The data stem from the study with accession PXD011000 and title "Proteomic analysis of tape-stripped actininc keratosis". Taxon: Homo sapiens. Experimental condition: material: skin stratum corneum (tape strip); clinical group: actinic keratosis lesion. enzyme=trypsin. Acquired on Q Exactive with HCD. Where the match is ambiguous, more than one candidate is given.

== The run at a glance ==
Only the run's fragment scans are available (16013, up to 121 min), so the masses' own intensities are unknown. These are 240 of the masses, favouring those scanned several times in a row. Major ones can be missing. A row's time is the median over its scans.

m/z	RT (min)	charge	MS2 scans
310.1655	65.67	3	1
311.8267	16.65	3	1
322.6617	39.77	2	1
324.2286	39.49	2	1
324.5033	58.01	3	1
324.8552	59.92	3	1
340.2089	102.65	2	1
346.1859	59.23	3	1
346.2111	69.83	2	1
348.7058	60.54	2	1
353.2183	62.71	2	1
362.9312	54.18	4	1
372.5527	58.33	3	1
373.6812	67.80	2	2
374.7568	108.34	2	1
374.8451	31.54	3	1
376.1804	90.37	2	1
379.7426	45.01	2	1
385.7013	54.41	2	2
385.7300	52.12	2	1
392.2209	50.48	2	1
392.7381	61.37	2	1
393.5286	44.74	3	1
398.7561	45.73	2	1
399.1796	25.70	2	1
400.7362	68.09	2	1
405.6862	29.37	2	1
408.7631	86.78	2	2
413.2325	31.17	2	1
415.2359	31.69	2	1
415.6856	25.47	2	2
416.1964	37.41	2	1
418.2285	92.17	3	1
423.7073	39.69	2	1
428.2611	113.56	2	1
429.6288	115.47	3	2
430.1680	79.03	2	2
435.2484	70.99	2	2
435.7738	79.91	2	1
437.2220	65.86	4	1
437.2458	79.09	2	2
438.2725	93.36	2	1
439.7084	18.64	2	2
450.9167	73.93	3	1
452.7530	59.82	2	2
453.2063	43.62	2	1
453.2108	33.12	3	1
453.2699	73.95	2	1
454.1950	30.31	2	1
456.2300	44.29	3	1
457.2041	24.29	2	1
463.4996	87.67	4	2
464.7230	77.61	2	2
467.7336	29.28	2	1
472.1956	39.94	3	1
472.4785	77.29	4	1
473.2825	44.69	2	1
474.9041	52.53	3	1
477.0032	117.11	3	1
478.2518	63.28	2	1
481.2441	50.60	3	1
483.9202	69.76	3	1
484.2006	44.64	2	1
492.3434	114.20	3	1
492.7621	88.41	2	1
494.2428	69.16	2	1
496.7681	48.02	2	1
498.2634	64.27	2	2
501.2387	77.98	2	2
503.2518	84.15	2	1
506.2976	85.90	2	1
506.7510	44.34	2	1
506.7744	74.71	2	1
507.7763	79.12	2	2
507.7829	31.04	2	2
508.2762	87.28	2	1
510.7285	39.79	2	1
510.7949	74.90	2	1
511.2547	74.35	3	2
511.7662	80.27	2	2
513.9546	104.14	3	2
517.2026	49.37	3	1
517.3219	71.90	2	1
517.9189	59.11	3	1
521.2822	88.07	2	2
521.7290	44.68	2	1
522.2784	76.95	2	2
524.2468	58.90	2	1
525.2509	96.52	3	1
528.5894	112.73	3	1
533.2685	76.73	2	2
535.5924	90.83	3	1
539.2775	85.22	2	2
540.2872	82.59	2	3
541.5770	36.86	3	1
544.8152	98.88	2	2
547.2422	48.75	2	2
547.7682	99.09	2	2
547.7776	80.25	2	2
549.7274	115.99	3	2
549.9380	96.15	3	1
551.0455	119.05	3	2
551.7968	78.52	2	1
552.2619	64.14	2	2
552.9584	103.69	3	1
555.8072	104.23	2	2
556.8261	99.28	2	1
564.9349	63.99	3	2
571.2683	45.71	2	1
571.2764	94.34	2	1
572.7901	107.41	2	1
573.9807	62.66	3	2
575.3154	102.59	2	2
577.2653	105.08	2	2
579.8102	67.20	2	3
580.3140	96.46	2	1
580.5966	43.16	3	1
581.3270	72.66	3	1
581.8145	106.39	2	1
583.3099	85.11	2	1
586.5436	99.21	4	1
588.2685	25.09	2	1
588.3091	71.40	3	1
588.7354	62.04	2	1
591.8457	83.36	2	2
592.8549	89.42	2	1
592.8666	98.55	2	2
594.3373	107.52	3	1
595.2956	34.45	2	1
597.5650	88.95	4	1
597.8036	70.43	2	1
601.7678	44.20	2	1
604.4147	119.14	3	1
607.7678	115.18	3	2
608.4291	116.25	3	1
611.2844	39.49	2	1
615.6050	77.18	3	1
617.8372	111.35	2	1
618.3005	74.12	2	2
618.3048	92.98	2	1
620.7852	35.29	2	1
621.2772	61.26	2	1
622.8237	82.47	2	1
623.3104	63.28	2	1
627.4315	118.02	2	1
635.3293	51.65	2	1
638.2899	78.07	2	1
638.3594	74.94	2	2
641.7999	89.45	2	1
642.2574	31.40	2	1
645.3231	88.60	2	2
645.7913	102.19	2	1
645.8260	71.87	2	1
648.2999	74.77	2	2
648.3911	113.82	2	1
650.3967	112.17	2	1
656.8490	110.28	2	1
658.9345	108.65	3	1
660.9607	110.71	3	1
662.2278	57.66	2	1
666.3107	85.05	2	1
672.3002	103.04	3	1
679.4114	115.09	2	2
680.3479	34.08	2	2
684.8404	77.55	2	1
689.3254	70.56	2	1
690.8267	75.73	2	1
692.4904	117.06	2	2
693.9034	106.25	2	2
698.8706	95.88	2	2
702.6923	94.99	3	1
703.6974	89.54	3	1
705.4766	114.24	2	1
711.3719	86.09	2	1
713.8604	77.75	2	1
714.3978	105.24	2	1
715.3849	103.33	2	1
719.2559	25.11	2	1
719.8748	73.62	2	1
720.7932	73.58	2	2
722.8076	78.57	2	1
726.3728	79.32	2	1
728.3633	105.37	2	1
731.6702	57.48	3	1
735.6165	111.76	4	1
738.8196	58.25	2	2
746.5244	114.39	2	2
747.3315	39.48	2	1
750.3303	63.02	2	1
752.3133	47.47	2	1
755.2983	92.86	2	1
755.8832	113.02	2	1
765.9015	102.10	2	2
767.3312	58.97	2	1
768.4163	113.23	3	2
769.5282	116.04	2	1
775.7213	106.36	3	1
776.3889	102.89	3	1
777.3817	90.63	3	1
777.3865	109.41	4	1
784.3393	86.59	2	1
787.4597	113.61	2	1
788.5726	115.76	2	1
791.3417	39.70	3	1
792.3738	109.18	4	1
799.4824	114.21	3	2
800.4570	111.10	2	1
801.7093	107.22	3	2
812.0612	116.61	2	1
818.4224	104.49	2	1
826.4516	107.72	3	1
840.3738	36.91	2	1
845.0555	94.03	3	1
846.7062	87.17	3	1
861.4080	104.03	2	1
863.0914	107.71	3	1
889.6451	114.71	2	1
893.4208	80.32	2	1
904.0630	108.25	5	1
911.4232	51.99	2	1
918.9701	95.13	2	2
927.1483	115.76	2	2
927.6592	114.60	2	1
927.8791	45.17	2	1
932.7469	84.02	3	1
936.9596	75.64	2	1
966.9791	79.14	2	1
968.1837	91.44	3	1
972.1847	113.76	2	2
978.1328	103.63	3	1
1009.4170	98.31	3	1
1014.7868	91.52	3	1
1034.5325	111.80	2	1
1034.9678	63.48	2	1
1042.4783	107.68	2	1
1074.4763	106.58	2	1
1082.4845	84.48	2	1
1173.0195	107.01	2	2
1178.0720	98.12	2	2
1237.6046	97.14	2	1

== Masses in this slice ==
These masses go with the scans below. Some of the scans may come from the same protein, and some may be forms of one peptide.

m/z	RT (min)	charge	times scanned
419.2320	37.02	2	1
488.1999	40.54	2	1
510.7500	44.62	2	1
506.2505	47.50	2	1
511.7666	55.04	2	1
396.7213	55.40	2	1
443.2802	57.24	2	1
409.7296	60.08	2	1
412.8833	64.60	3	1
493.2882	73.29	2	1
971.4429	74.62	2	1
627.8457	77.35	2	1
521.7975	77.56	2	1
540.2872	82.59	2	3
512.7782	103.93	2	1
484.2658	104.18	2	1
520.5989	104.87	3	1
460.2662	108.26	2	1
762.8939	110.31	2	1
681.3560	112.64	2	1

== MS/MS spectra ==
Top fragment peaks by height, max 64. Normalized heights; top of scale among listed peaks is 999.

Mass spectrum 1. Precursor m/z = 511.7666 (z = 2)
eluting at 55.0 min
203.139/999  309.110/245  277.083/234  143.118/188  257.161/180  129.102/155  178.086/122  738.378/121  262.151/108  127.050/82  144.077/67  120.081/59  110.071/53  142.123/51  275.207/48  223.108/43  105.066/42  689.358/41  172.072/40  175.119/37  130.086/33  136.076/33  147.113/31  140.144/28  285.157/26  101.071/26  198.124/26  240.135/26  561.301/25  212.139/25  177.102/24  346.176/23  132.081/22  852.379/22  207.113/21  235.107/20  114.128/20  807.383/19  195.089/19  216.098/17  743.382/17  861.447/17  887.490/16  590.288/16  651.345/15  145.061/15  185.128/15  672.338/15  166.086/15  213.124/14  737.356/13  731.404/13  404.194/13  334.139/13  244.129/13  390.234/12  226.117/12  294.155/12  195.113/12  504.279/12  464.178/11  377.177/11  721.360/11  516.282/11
Marked peaks: 120.081 [imm F], 129.102 [y1-H2O], 130.086 [y1-NH3], 144.077 [a1], 147.113 [y1], 172.072 [b1], 244.129 [y4-NH3++], 257.161 [a2], 275.207 [y2], 285.157 [b2], 390.234 [y3], 504.279 [y4], 651.345 [y5], 738.378 [y6]
Proposed peptide: [+57.0215]-NISFNDKK - 0.75

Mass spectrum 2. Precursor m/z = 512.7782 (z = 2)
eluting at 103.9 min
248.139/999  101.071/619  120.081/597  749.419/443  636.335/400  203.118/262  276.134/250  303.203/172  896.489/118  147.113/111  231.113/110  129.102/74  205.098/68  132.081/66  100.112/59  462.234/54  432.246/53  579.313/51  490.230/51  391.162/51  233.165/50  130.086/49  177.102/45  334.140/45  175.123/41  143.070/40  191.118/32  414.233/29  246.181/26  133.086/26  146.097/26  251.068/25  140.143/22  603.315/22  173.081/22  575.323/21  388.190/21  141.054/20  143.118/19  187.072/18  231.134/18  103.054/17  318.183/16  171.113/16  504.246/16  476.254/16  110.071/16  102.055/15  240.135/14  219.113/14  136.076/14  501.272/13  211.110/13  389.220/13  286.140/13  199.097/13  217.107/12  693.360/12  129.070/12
Marked peaks: no assignments
Proposed peptide: no peptide assigned

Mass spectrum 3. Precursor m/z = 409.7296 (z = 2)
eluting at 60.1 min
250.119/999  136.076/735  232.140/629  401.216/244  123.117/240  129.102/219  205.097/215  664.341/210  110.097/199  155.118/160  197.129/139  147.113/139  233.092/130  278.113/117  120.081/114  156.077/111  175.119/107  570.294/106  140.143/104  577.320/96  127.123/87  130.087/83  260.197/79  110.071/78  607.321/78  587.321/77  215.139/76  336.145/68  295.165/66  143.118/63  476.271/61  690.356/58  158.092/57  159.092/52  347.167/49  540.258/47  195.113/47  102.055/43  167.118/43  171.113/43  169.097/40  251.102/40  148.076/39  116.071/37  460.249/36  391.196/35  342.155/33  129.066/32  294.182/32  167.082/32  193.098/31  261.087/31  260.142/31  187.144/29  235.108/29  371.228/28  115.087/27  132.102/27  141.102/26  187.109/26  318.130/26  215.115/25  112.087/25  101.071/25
Marked peaks: 112.087 [imm R-NH3], 120.081 [imm F], 127.123 [a1], 155.118 [b1], 158.092 [y1-NH3], 175.119 [y1], 195.113 [b2-NH3], 215.115 [y2-NH3], 232.140 [y2], 347.167 [y3], 401.216 [prec-NH3++], 460.249 [y4], 570.294 [b5-NH3], 587.321 [b5], 607.321 [y5], 664.341 [y6]
Proposed peptide: [+26.0157]-KGFIDGR - 0.90

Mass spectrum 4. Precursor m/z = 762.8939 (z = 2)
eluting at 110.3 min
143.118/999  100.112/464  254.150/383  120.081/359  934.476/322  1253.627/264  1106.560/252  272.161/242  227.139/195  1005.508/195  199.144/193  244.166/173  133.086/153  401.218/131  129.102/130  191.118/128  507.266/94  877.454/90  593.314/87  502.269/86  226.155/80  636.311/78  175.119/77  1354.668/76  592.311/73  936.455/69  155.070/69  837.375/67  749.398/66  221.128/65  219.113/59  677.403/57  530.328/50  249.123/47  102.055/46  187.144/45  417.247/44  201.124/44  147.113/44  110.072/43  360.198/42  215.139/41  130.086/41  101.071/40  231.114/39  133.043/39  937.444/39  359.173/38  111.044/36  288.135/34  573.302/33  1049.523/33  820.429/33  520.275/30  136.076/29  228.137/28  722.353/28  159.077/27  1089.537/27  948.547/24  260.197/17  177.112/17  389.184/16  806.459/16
Marked peaks: 101.071 [imm Q], 102.055 [imm E], 120.081 [imm F], 143.118 [a1], 175.119 [y1], 221.128 [internal TF-CO], 231.114 [internal TF-H2O], 244.166 [a2], 249.123 [internal TF], 254.150 [b2-H2O], 272.161 [b2], 360.198 [y3], 401.218 [b3-H2O], 502.269 [b4-H2O], 507.266 [y4], 520.275 [b4], 573.302 [b5-H2O], 636.311 [y5], 749.398 [y6], 820.429 [y7], 877.454 [y8], 934.476 [y9], 1005.508 [y10], 1089.537 [y11-NH3], 1106.560 [y11], 1253.627 [y12], 1354.668 [y13]
Proposed peptide: [+57.0215]-LTFTAGGAIEFGQR - 0.85

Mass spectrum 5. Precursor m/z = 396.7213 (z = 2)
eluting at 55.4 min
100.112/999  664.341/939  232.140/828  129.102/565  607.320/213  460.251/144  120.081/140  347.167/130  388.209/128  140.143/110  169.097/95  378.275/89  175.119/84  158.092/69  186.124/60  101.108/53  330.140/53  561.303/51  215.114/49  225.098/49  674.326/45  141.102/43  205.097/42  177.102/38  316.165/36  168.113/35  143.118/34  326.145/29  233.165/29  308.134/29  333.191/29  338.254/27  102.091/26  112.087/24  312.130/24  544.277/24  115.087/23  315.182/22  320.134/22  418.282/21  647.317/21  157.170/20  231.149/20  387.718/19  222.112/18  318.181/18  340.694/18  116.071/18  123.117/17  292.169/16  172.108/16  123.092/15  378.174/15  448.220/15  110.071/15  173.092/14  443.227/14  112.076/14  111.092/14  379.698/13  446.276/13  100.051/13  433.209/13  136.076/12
Compared with scan 3, the neutral mass is about 26.02 Da lighter. Shared peaks include scan 3's y1, y2, y3, y4, y5 and y6. Shifted by that mass: that scan's b5 to 561.303.
Marked peaks: 101.108 [a1], 112.087 [imm R-NH3], 120.081 [imm F], 158.092 [y1-NH3], 168.113 [b2-H2O], 169.097 [b2-NH3], 175.119 [y1], 177.102 [internal GF-CO], 186.124 [b2], 205.097 [internal GF], 215.114 [y2-NH3], 232.140 [y2], 315.182 [b3-H2O], 316.165 [b3-NH3], 318.181 [internal GFI], 330.140 [y3-NH3], 333.191 [b3], 347.167 [y3], 387.718 [prec-H2O++], 388.209 [prec-NH3++], 418.282 [a4], 433.209 [internal GFID], 443.227 [y4-NH3], 446.276 [b4], 460.251 [y4], 544.277 [b5-NH3], 561.303 [b5], 607.320 [y5], 647.317 [y6-NH3], 664.341 [y6]
Proposed peptide: KGFIDGR - 0.99

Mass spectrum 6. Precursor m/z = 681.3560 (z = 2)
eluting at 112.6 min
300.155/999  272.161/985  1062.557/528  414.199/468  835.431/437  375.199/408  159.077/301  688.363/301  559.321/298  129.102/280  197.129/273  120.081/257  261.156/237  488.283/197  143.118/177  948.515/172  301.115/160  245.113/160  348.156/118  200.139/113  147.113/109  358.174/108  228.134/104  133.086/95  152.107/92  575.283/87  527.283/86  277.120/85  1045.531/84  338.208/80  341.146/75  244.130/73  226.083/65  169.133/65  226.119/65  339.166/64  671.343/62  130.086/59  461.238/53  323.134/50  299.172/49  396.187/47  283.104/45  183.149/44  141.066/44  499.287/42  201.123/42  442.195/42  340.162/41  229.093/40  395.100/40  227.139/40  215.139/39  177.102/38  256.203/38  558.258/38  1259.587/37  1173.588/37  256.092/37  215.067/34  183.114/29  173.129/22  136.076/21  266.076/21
Marked peaks: 120.081 [imm F], 129.102 [y1-H2O], 130.086 [y1-NH3], 143.118 [a1], 147.113 [y1], 200.139 [internal NL-CO], 228.134 [internal NL], 229.093 [internal NN], 244.130 [y2-NH3], 261.156 [y2], 272.161 [a2], 277.120 [internal FE], 299.172 [internal ALN], 300.155 [b2], 348.156 [internal FEA], 358.174 [y3-NH3], 375.199 [y3], 396.187 [b3-H2O], 414.199 [b3], 461.238 [internal LFEA], 488.283 [y4], 499.287 [a4], 527.283 [b4], 559.321 [y5], 671.343 [y6-NH3], 688.363 [y6], 835.431 [y7], 948.515 [y8], 1045.531 [y9-NH3], 1062.557 [y9], 1173.588 [y10-H2O]
Proposed peptide: [+57.0215]-LENLFEALNNK - 0.60; or LE[+57.0215]NLFEALNNK - 0.15
Too few site-determining ions to place the modification firmly.

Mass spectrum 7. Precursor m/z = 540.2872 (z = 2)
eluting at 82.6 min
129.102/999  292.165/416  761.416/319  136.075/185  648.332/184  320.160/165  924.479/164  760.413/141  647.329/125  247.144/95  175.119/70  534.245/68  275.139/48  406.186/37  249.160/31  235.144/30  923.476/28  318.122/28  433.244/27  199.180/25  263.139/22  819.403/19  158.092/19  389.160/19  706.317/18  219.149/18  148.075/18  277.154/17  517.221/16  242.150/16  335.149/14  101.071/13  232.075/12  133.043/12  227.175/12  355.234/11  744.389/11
Marked peaks: 101.071 [imm Q], 129.102 [a1], 133.043 [imm C(cam)], 136.075 [imm Y], 158.092 [y1-NH3], 175.119 [y1], 199.180 [internal II-CO], 227.175 [internal II], 232.075 [internal AC[+57.0215]], 242.150 [internal IQ], 249.160 [internal YI-CO], 277.154 [internal YI], 292.165 [a2], 318.122 [y2-NH3], 320.160 [b2], 335.149 [y2], 355.234 [internal IIQ], 389.160 [y3-NH3], 406.186 [y3], 433.244 [b3], 517.221 [y4-NH3], 534.245 [y4], 647.329 [y5], 760.413 [y6], 923.476 [y7]
Proposed peptide: [+57.0215]-VYIIQAC[+57.0215]R - 0.90

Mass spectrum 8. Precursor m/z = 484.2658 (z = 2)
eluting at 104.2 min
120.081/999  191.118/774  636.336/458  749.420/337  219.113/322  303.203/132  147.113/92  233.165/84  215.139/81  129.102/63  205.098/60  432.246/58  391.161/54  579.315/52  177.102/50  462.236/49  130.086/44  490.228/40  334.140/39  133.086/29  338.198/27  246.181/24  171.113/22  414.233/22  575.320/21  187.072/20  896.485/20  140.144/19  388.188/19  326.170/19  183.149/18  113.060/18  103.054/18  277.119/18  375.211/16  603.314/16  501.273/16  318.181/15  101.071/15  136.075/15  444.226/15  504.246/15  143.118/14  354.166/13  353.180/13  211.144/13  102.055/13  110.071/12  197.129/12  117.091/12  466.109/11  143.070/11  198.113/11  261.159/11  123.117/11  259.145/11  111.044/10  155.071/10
Marked peaks: 102.055 [imm E], 120.081 [imm F], 129.102 [y1-H2O], 130.086 [y1-NH3], 143.118 [internal IG-CO], 147.113 [y1], 171.113 [internal IG], 177.102 [internal GF-CO], 187.072 [internal EG], 191.118 [a2], 205.098 [internal GF], 219.113 [b2], 233.165 [internal FI-CO], 246.181 [y2], 261.159 [internal FI], 277.119 [internal FE], 303.203 [y3], 318.181 [internal FIG], 334.140 [internal GFE], 375.211 [y7++], 391.161 [internal GFEG], 414.233 [y4-H2O], 432.246 [y4], 579.315 [y5], 636.336 [y6], 749.420 [y7], 896.485 [y8]
Proposed peptide: AFIGFEGVK - 0.99

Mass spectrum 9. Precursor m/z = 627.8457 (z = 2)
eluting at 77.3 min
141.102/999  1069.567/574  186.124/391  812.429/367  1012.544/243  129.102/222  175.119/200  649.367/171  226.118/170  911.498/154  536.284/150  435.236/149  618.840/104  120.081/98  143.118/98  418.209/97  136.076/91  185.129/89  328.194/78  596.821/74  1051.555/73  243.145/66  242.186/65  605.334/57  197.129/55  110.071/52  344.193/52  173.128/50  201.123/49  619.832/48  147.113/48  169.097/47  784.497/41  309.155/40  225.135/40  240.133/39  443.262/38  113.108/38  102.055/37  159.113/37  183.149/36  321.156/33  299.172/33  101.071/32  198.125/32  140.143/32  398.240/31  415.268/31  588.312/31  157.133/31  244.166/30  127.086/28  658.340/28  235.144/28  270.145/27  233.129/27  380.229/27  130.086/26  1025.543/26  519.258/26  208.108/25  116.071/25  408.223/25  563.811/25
Marked peaks: 136.076 [imm Y], 173.128 [internal TV-CO], 175.119 [y1], 186.124 [b1], 201.123 [internal TV], 225.135 [b2-H2O], 226.118 [b2-NH3], 243.145 [b2], 321.156 [y2-NH3], 344.193 [b3], 415.268 [a4], 418.209 [y3-NH3], 435.236 [y3], 443.262 [b4], 519.258 [y4-NH3], 536.284 [y4], 588.312 [b5-H2O], 618.840 [prec-H2O++], 649.367 [y5], 812.429 [y6], 911.498 [y7], 1012.544 [y8], 1051.555 [y9-H2O], 1069.567 [y9]
Proposed peptide: [+57.0215]-KGTVYLTPYR - 0.85

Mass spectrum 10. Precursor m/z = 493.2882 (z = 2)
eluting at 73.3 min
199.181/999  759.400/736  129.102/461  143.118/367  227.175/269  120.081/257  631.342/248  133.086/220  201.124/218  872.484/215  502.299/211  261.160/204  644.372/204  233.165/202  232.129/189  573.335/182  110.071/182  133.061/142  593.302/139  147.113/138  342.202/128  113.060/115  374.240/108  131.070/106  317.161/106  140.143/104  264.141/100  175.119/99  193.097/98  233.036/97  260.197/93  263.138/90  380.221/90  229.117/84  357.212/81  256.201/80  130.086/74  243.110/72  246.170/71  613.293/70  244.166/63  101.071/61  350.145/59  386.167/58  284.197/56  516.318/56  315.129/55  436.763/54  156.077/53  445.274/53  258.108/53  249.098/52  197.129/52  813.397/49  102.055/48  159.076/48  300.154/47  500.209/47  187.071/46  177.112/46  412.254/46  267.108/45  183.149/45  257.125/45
Marked peaks: 129.102 [y1-H2O], 130.086 [y1-NH3], 147.113 [y1], 199.181 [a2], 227.175 [b2], 243.110 [internal GAN], 258.108 [internal DAA], 260.197 [y2], 300.154 [internal LDA], 315.129 [internal DAAG], 342.202 [b3], 357.212 [y3-NH3], 374.240 [y3], 445.274 [y4], 502.299 [y5], 573.335 [y6], 644.372 [y7], 759.400 [y8], 872.484 [y9]
Proposed peptide: ILDAAGANLK - 0.99

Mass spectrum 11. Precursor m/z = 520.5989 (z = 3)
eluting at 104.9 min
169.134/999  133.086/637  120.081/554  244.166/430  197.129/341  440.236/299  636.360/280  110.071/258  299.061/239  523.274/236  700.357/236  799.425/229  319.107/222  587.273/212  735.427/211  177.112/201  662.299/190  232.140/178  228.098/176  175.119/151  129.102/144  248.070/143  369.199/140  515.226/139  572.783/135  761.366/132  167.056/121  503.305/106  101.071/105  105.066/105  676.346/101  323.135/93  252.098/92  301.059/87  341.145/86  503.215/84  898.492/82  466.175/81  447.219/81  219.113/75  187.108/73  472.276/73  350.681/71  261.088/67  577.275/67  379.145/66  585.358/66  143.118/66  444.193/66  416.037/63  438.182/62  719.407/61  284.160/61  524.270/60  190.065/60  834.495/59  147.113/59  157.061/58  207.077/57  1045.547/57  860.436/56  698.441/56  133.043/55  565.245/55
Marked peaks: 110.071 [imm H], 120.081 [imm F], 133.043 [imm C(cam)], 169.134 [a2], 175.119 [y1], 187.108 [internal VS], 197.129 [b2], 219.113 [internal AF], 232.140 [y2], 248.070 [internal SC[+57.0215]], 284.160 [b3], 319.107 [internal SC[+57.0215]A], 350.681 [y6++], 369.199 [y3], 379.145 [internal C[+57.0215]AF], 440.236 [y4], 444.193 [b4], 466.175 [internal SC[+57.0215]AF], 515.226 [b5], 523.274 [y5-CH4SO], 587.273 [y5], 636.360 [y6-CH4SO], 662.299 [b6], 700.357 [y6], 735.427 [y7-CH4SO], 761.366 [b7], 799.425 [y7], 834.495 [y8-CH4SO], 860.436 [b8], 898.492 [y8]
Proposed peptide: PVSC[+57.0215]AFVVLM[+15.9949]AHGR - 0.99

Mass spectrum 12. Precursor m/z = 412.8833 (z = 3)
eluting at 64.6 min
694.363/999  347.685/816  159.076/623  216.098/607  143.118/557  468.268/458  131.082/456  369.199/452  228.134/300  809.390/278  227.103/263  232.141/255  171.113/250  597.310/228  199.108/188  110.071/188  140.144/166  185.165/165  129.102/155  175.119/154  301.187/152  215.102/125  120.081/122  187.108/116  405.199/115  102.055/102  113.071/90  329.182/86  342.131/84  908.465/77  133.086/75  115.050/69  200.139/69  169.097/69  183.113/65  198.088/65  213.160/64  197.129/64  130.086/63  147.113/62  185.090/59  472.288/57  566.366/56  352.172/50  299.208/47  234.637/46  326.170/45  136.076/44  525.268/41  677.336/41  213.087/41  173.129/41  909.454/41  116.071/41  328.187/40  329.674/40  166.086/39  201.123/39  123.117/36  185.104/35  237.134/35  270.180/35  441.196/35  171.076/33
Marked peaks: 102.055 [imm E], 110.071 [imm H], 115.050 [internal GG], 131.082 [a2], 143.118 [internal GL-CO], 159.076 [b2], 171.113 [internal GL], 175.119 [y1], 185.104 [y3++], 185.165 [internal LV-CO], 187.108 [internal VD-CO], 198.088 [b3-H2O], 199.108 [internal PE-CO], 213.087 [internal DP], 213.160 [internal LV], 215.102 [internal VD], 216.098 [b3], 227.103 [internal PE], 228.134 [internal GGL], 232.141 [y2], 234.637 [y4++], 237.134 [internal VH], 270.180 [internal GLV], 301.187 [a4], 326.170 [internal PEV], 328.187 [internal LVD], 329.182 [b4], 342.131 [internal DPE], 347.685 [y6++], 352.172 [y3-NH3], 369.199 [y3], 405.199 [y7++], 441.196 [internal VDPE], 468.268 [y4], 525.268 [b6-H2O], 597.310 [y5], 677.336 [y6-NH3], 694.363 [y6], 809.390 [y7], 908.465 [y8]
Proposed peptide: TGGLVDPEVHGR - 0.99

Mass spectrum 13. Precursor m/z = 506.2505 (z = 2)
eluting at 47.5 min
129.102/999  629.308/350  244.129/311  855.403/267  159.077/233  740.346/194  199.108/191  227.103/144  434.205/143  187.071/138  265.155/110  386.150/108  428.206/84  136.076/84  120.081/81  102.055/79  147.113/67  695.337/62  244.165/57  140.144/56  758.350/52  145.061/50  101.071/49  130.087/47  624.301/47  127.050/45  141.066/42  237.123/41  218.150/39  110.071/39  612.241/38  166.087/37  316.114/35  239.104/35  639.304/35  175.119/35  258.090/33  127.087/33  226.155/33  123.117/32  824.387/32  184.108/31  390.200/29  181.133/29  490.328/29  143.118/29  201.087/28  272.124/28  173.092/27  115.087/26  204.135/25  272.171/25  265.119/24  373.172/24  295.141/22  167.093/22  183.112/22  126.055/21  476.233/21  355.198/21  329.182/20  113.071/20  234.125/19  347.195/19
Marked peaks: 101.071 [imm Q], 102.055 [imm E], 129.102 [a1], 130.087 [y1-NH3], 147.113 [y1], 199.108 [internal PE-CO], 226.155 [a2], 227.103 [internal PE], 244.165 [y2], 258.090 [internal PC[+57.0215]], 355.198 [a3], 386.150 [internal PC[+57.0215]Q], 428.206 [y7++], 612.241 [internal PEPC[+57.0215]Q], 629.308 [y5], 740.346 [y6-H2O], 758.350 [y6], 855.403 [y7]
Proposed peptide: [+57.0215]-VPEPC[+57.0215]QPK - 0.90

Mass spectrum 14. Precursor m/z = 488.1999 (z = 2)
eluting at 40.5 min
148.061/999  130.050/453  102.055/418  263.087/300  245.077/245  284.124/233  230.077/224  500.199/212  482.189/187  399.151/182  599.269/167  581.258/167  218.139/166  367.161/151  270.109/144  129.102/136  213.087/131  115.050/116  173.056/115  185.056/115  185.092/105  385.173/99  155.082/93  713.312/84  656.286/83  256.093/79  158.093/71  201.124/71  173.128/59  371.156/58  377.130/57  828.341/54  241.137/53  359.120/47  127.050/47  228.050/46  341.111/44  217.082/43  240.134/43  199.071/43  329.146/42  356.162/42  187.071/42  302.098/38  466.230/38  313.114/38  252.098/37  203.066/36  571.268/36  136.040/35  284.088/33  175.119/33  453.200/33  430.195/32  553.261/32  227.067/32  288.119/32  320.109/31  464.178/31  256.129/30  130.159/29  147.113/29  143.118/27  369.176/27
Marked peaks: 102.055 [imm E], 115.050 [internal GG], 130.050 [y1-H2O], 148.061 [y1], 155.082 [internal PG], 173.056 [internal GD], 173.128 [internal TV-CO], 185.092 [a2], 187.071 [internal GE], 201.124 [internal TV], 213.087 [b2], 230.077 [internal GGD], 245.077 [y2-H2O], 252.098 [b3-H2O], 263.087 [y2], 270.109 [b3], 284.124 [internal PGE], 288.119 [internal GET], 302.098 [y3-H2O], 320.109 [y3], 329.146 [internal VGGD], 359.120 [y4-H2O], 371.156 [a4], 377.130 [y4], 385.173 [internal PGET], 399.151 [b4], 482.189 [b5-H2O], 500.199 [b5], 571.268 [a6], 581.258 [b6-H2O], 599.269 [b6], 656.286 [b7], 713.312 [b8], 828.341 [b9]
Proposed peptide: DPGETVGGDE - 0.99

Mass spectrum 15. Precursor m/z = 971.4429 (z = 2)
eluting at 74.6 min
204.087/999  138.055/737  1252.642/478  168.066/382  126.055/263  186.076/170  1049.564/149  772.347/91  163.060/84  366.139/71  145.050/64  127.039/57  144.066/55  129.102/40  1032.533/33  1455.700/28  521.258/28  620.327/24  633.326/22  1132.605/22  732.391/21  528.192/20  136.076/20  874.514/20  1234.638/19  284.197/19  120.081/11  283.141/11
Marked peaks: 129.102 [y1-H2O], 136.076 [imm Y], 138.055 [ox HexNAc fragment], 144.066 [ox HexNAc fragment], 168.066 [ox HexNAc-2H2O], 186.076 [ox HexNAc-H2O], 204.087 [ox HexNAc], 284.197 [b3], 366.139 [ox HexHexNAc], 528.192 [ox Hex2HexNAc], 633.326 [b6], 732.391 [b7], 1049.564 [Y0], 1252.642 [Y1], 1455.700 [Y2]
Proposed peptide: LGIYADVGN[+892.3172]K - 0.90

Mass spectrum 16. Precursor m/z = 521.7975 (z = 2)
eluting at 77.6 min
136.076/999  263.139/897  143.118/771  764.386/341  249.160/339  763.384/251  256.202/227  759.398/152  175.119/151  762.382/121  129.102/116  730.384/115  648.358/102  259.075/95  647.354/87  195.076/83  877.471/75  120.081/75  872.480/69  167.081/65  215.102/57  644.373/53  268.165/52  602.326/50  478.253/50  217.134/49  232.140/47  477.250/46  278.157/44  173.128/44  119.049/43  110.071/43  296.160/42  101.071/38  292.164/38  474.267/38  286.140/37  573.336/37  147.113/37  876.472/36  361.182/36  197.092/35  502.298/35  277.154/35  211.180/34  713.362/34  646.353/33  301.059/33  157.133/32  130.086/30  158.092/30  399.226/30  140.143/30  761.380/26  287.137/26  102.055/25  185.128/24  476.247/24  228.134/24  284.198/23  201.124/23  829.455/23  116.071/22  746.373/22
Relative to scan 10, this peptide measures about 57.02 Da heavier. Recurring here: that scan's y1, y5, y6, y7, y8 and y9. Shifted by that mass: that scan's b2 to 284.198, b3 to 399.226.
Marked peaks: 129.102 [y1-H2O], 130.086 [y1-NH3], 143.118 [a1], 147.113 [y1], 256.202 [a2], 284.198 [b2], 399.226 [b3], 502.298 [y5], 573.336 [y6], 644.373 [y7], 759.398 [y8], 872.480 [y9]
Proposed peptide: [+57.0215]-ILDAAGANLK - 0.75

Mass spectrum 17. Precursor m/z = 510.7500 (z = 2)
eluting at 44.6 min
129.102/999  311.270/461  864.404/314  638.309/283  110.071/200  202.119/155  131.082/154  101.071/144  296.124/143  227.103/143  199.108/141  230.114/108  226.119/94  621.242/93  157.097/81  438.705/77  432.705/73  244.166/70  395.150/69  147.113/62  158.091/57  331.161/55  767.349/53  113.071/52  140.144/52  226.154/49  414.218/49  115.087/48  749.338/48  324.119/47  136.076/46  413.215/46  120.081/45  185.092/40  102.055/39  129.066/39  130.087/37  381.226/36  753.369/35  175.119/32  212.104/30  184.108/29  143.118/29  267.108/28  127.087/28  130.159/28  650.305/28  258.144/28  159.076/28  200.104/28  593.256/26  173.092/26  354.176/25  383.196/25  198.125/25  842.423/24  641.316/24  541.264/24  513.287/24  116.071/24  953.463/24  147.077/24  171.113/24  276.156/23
Marked peaks: 102.055 [imm E], 110.071 [imm H], 129.102 [a1], 130.087 [y1-NH3], 147.113 [y1], 157.097 [b1], 199.108 [internal PE-CO], 226.154 [a2], 227.103 [internal PE], 244.166 [y2], 381.226 [y3], 383.196 [b3], 395.150 [internal PC[+57.0215]H], 432.705 [y7++], 621.242 [internal PEPC[+57.0215]H], 638.309 [y5], 749.338 [y6-H2O], 767.349 [y6], 864.404 [y7]
Proposed peptide: [+57.0215]-VPEPC[+57.0215]HPK - 0.90

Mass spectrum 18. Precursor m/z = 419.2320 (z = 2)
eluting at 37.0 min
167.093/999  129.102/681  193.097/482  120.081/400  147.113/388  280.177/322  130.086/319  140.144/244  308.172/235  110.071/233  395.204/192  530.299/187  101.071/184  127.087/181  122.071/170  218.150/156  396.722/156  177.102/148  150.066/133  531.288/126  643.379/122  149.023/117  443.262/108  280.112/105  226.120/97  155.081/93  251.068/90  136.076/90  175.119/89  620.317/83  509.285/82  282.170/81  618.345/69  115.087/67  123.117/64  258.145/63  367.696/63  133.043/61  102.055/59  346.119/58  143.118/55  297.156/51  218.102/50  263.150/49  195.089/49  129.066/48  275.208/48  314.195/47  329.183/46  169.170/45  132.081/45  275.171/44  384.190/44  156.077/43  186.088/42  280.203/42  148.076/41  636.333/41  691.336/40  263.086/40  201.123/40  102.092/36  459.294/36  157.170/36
Marked peaks: 101.071 [imm Q], 110.071 [imm H], 129.102 [y1-H2O], 130.086 [y1-NH3], 147.113 [y1], 167.093 [a1], 195.089 [b1], 201.123 [y2-NH3], 218.150 [y2], 226.120 [internal PQ], 280.177 [a2], 297.156 [internal PQA], 308.172 [b2], 329.183 [y3-NH3], 384.190 [internal SPQA], 395.204 [b3], 443.262 [y4], 530.299 [y5], 620.317 [b5], 643.379 [y6]
Proposed peptide: [+57.0215]-HISPQAK - 0.60; or H[+57.0215]ISPQAK - 0.30
Too few site-determining ions to place the modification firmly.

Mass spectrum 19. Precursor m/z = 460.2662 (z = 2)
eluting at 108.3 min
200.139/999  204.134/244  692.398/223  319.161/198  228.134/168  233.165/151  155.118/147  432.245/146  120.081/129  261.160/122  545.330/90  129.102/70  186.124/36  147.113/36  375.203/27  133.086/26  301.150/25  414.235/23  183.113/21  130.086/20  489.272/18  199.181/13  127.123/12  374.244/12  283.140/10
Marked peaks: 120.081 [imm F], 129.102 [y1-H2O], 130.086 [y1-NH3], 147.113 [y1], 186.124 [y2-H2O], 200.139 [a2], 204.134 [y2], 228.134 [b2], 233.165 [internal LF-CO], 261.160 [internal LF], 301.150 [y3-H2O], 319.161 [y3], 374.244 [internal LFI], 375.203 [b3], 414.235 [y4-H2O], 432.245 [y4], 489.272 [internal FIID], 545.330 [y5], 692.398 [y6]
Proposed peptide: [+57.0215]-GLFIIDGK - 0.70

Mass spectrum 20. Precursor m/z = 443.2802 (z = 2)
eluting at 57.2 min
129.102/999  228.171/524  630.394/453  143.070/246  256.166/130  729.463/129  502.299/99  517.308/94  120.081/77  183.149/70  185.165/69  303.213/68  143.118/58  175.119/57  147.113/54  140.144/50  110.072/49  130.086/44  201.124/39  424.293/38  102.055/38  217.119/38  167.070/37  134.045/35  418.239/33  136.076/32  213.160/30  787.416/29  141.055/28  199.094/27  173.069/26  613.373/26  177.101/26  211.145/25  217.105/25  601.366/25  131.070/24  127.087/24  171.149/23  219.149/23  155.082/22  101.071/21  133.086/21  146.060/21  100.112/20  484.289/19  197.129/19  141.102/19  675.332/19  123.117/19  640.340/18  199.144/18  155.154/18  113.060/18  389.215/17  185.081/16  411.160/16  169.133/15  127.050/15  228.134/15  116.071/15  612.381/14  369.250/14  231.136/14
Marked peaks: 129.102 [a1], 130.086 [y1-NH3], 147.113 [y1], 185.165 [internal VL-CO], 213.160 [internal VL], 228.171 [a2], 256.166 [b2], 303.213 [y2], 369.250 [b3], 418.239 [y3], 484.289 [internal LVDR], 517.308 [y4], 612.381 [y5-H2O], 613.373 [y5-NH3], 630.394 [y5], 729.463 [y6]
Proposed peptide: [+57.0215]-VVLVDRK - 0.85

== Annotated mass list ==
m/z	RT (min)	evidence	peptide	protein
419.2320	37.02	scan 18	[+57.0215]-HISPQAK (site uncertain)	GLA
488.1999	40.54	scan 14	DPGETVGGDE	CASP14
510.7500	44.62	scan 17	[+57.0215]-VPEPC[+57.0215]HPK	SPRR1A (or a close relative)
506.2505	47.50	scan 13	[+57.0215]-VPEPC[+57.0215]QPK	SPRR1A (or a close relative)
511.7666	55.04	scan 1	[+57.0215]-NISFNDKK (uncertain)	EZR (or a close relative), if the peptide is right
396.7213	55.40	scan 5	KGFIDGR	DSP
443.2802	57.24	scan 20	[+57.0215]-VVLVDRK	DSP
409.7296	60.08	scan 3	[+26.0157]-KGFIDGR	DSP
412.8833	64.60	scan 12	TGGLVDPEVHGR	DSP
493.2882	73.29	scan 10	ILDAAGANLK	GRHPR
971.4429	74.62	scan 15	LGIYADVGN[+892.3172]K	GLA
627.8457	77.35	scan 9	[+57.0215]-KGTVYLTPYR	WBP2
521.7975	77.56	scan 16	[+57.0215]-ILDAAGANLK (uncertain)	GRHPR, if the peptide is right
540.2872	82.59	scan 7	[+57.0215]-VYIIQAC[+57.0215]R	CASP14
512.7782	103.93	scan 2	unknown	-
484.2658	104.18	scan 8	AFIGFEGVK	DSP
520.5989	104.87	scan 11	PVSC[+57.0215]AFVVLM[+15.9949]AHGR	CASP14
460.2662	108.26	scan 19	[+57.0215]-GLFIIDGK (uncertain)	PRDX2, if the peptide is right
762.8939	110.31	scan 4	[+57.0215]-LTFTAGGAIEFGQR	WBP2
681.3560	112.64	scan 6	[+57.0215]-LENLFEALNNK (uncertain)	CASP14, if the peptide is right

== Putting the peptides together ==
- Scans 3, 5, 8, 12 and 20: 4 peptides of Desmoplakin (DSP, P15924). These scans cover residues 2517-2523, 2694-2702, 2733-2744 and 2753-2759 of its 2871 residues.
- Scans 4 and 9: 2 peptides of WW domain-binding protein 2 (WBP2, Q969T9). These scans cover residues 47-56 and 112-125 of its 261 residues.
- Scans 7, 11 and 14: 3 peptides of Caspase-14 (CASP14, P31944). These scans cover residues 78-91, 126-133 and 138-147 of its 242 residues. Scan 6 may belong here too.
- Scans 13 and 17: 2 peptides of Cornifin-A (SPRR1A, P35321). These scans cover residues 45-60 of its 89 residues. Each could also come from a close relative.
- Scans 15 and 18: 2 peptides of Alpha-galactosidase A (GLA, P06280). These scans cover residues 131-140 and 302-308 of its 429 residues.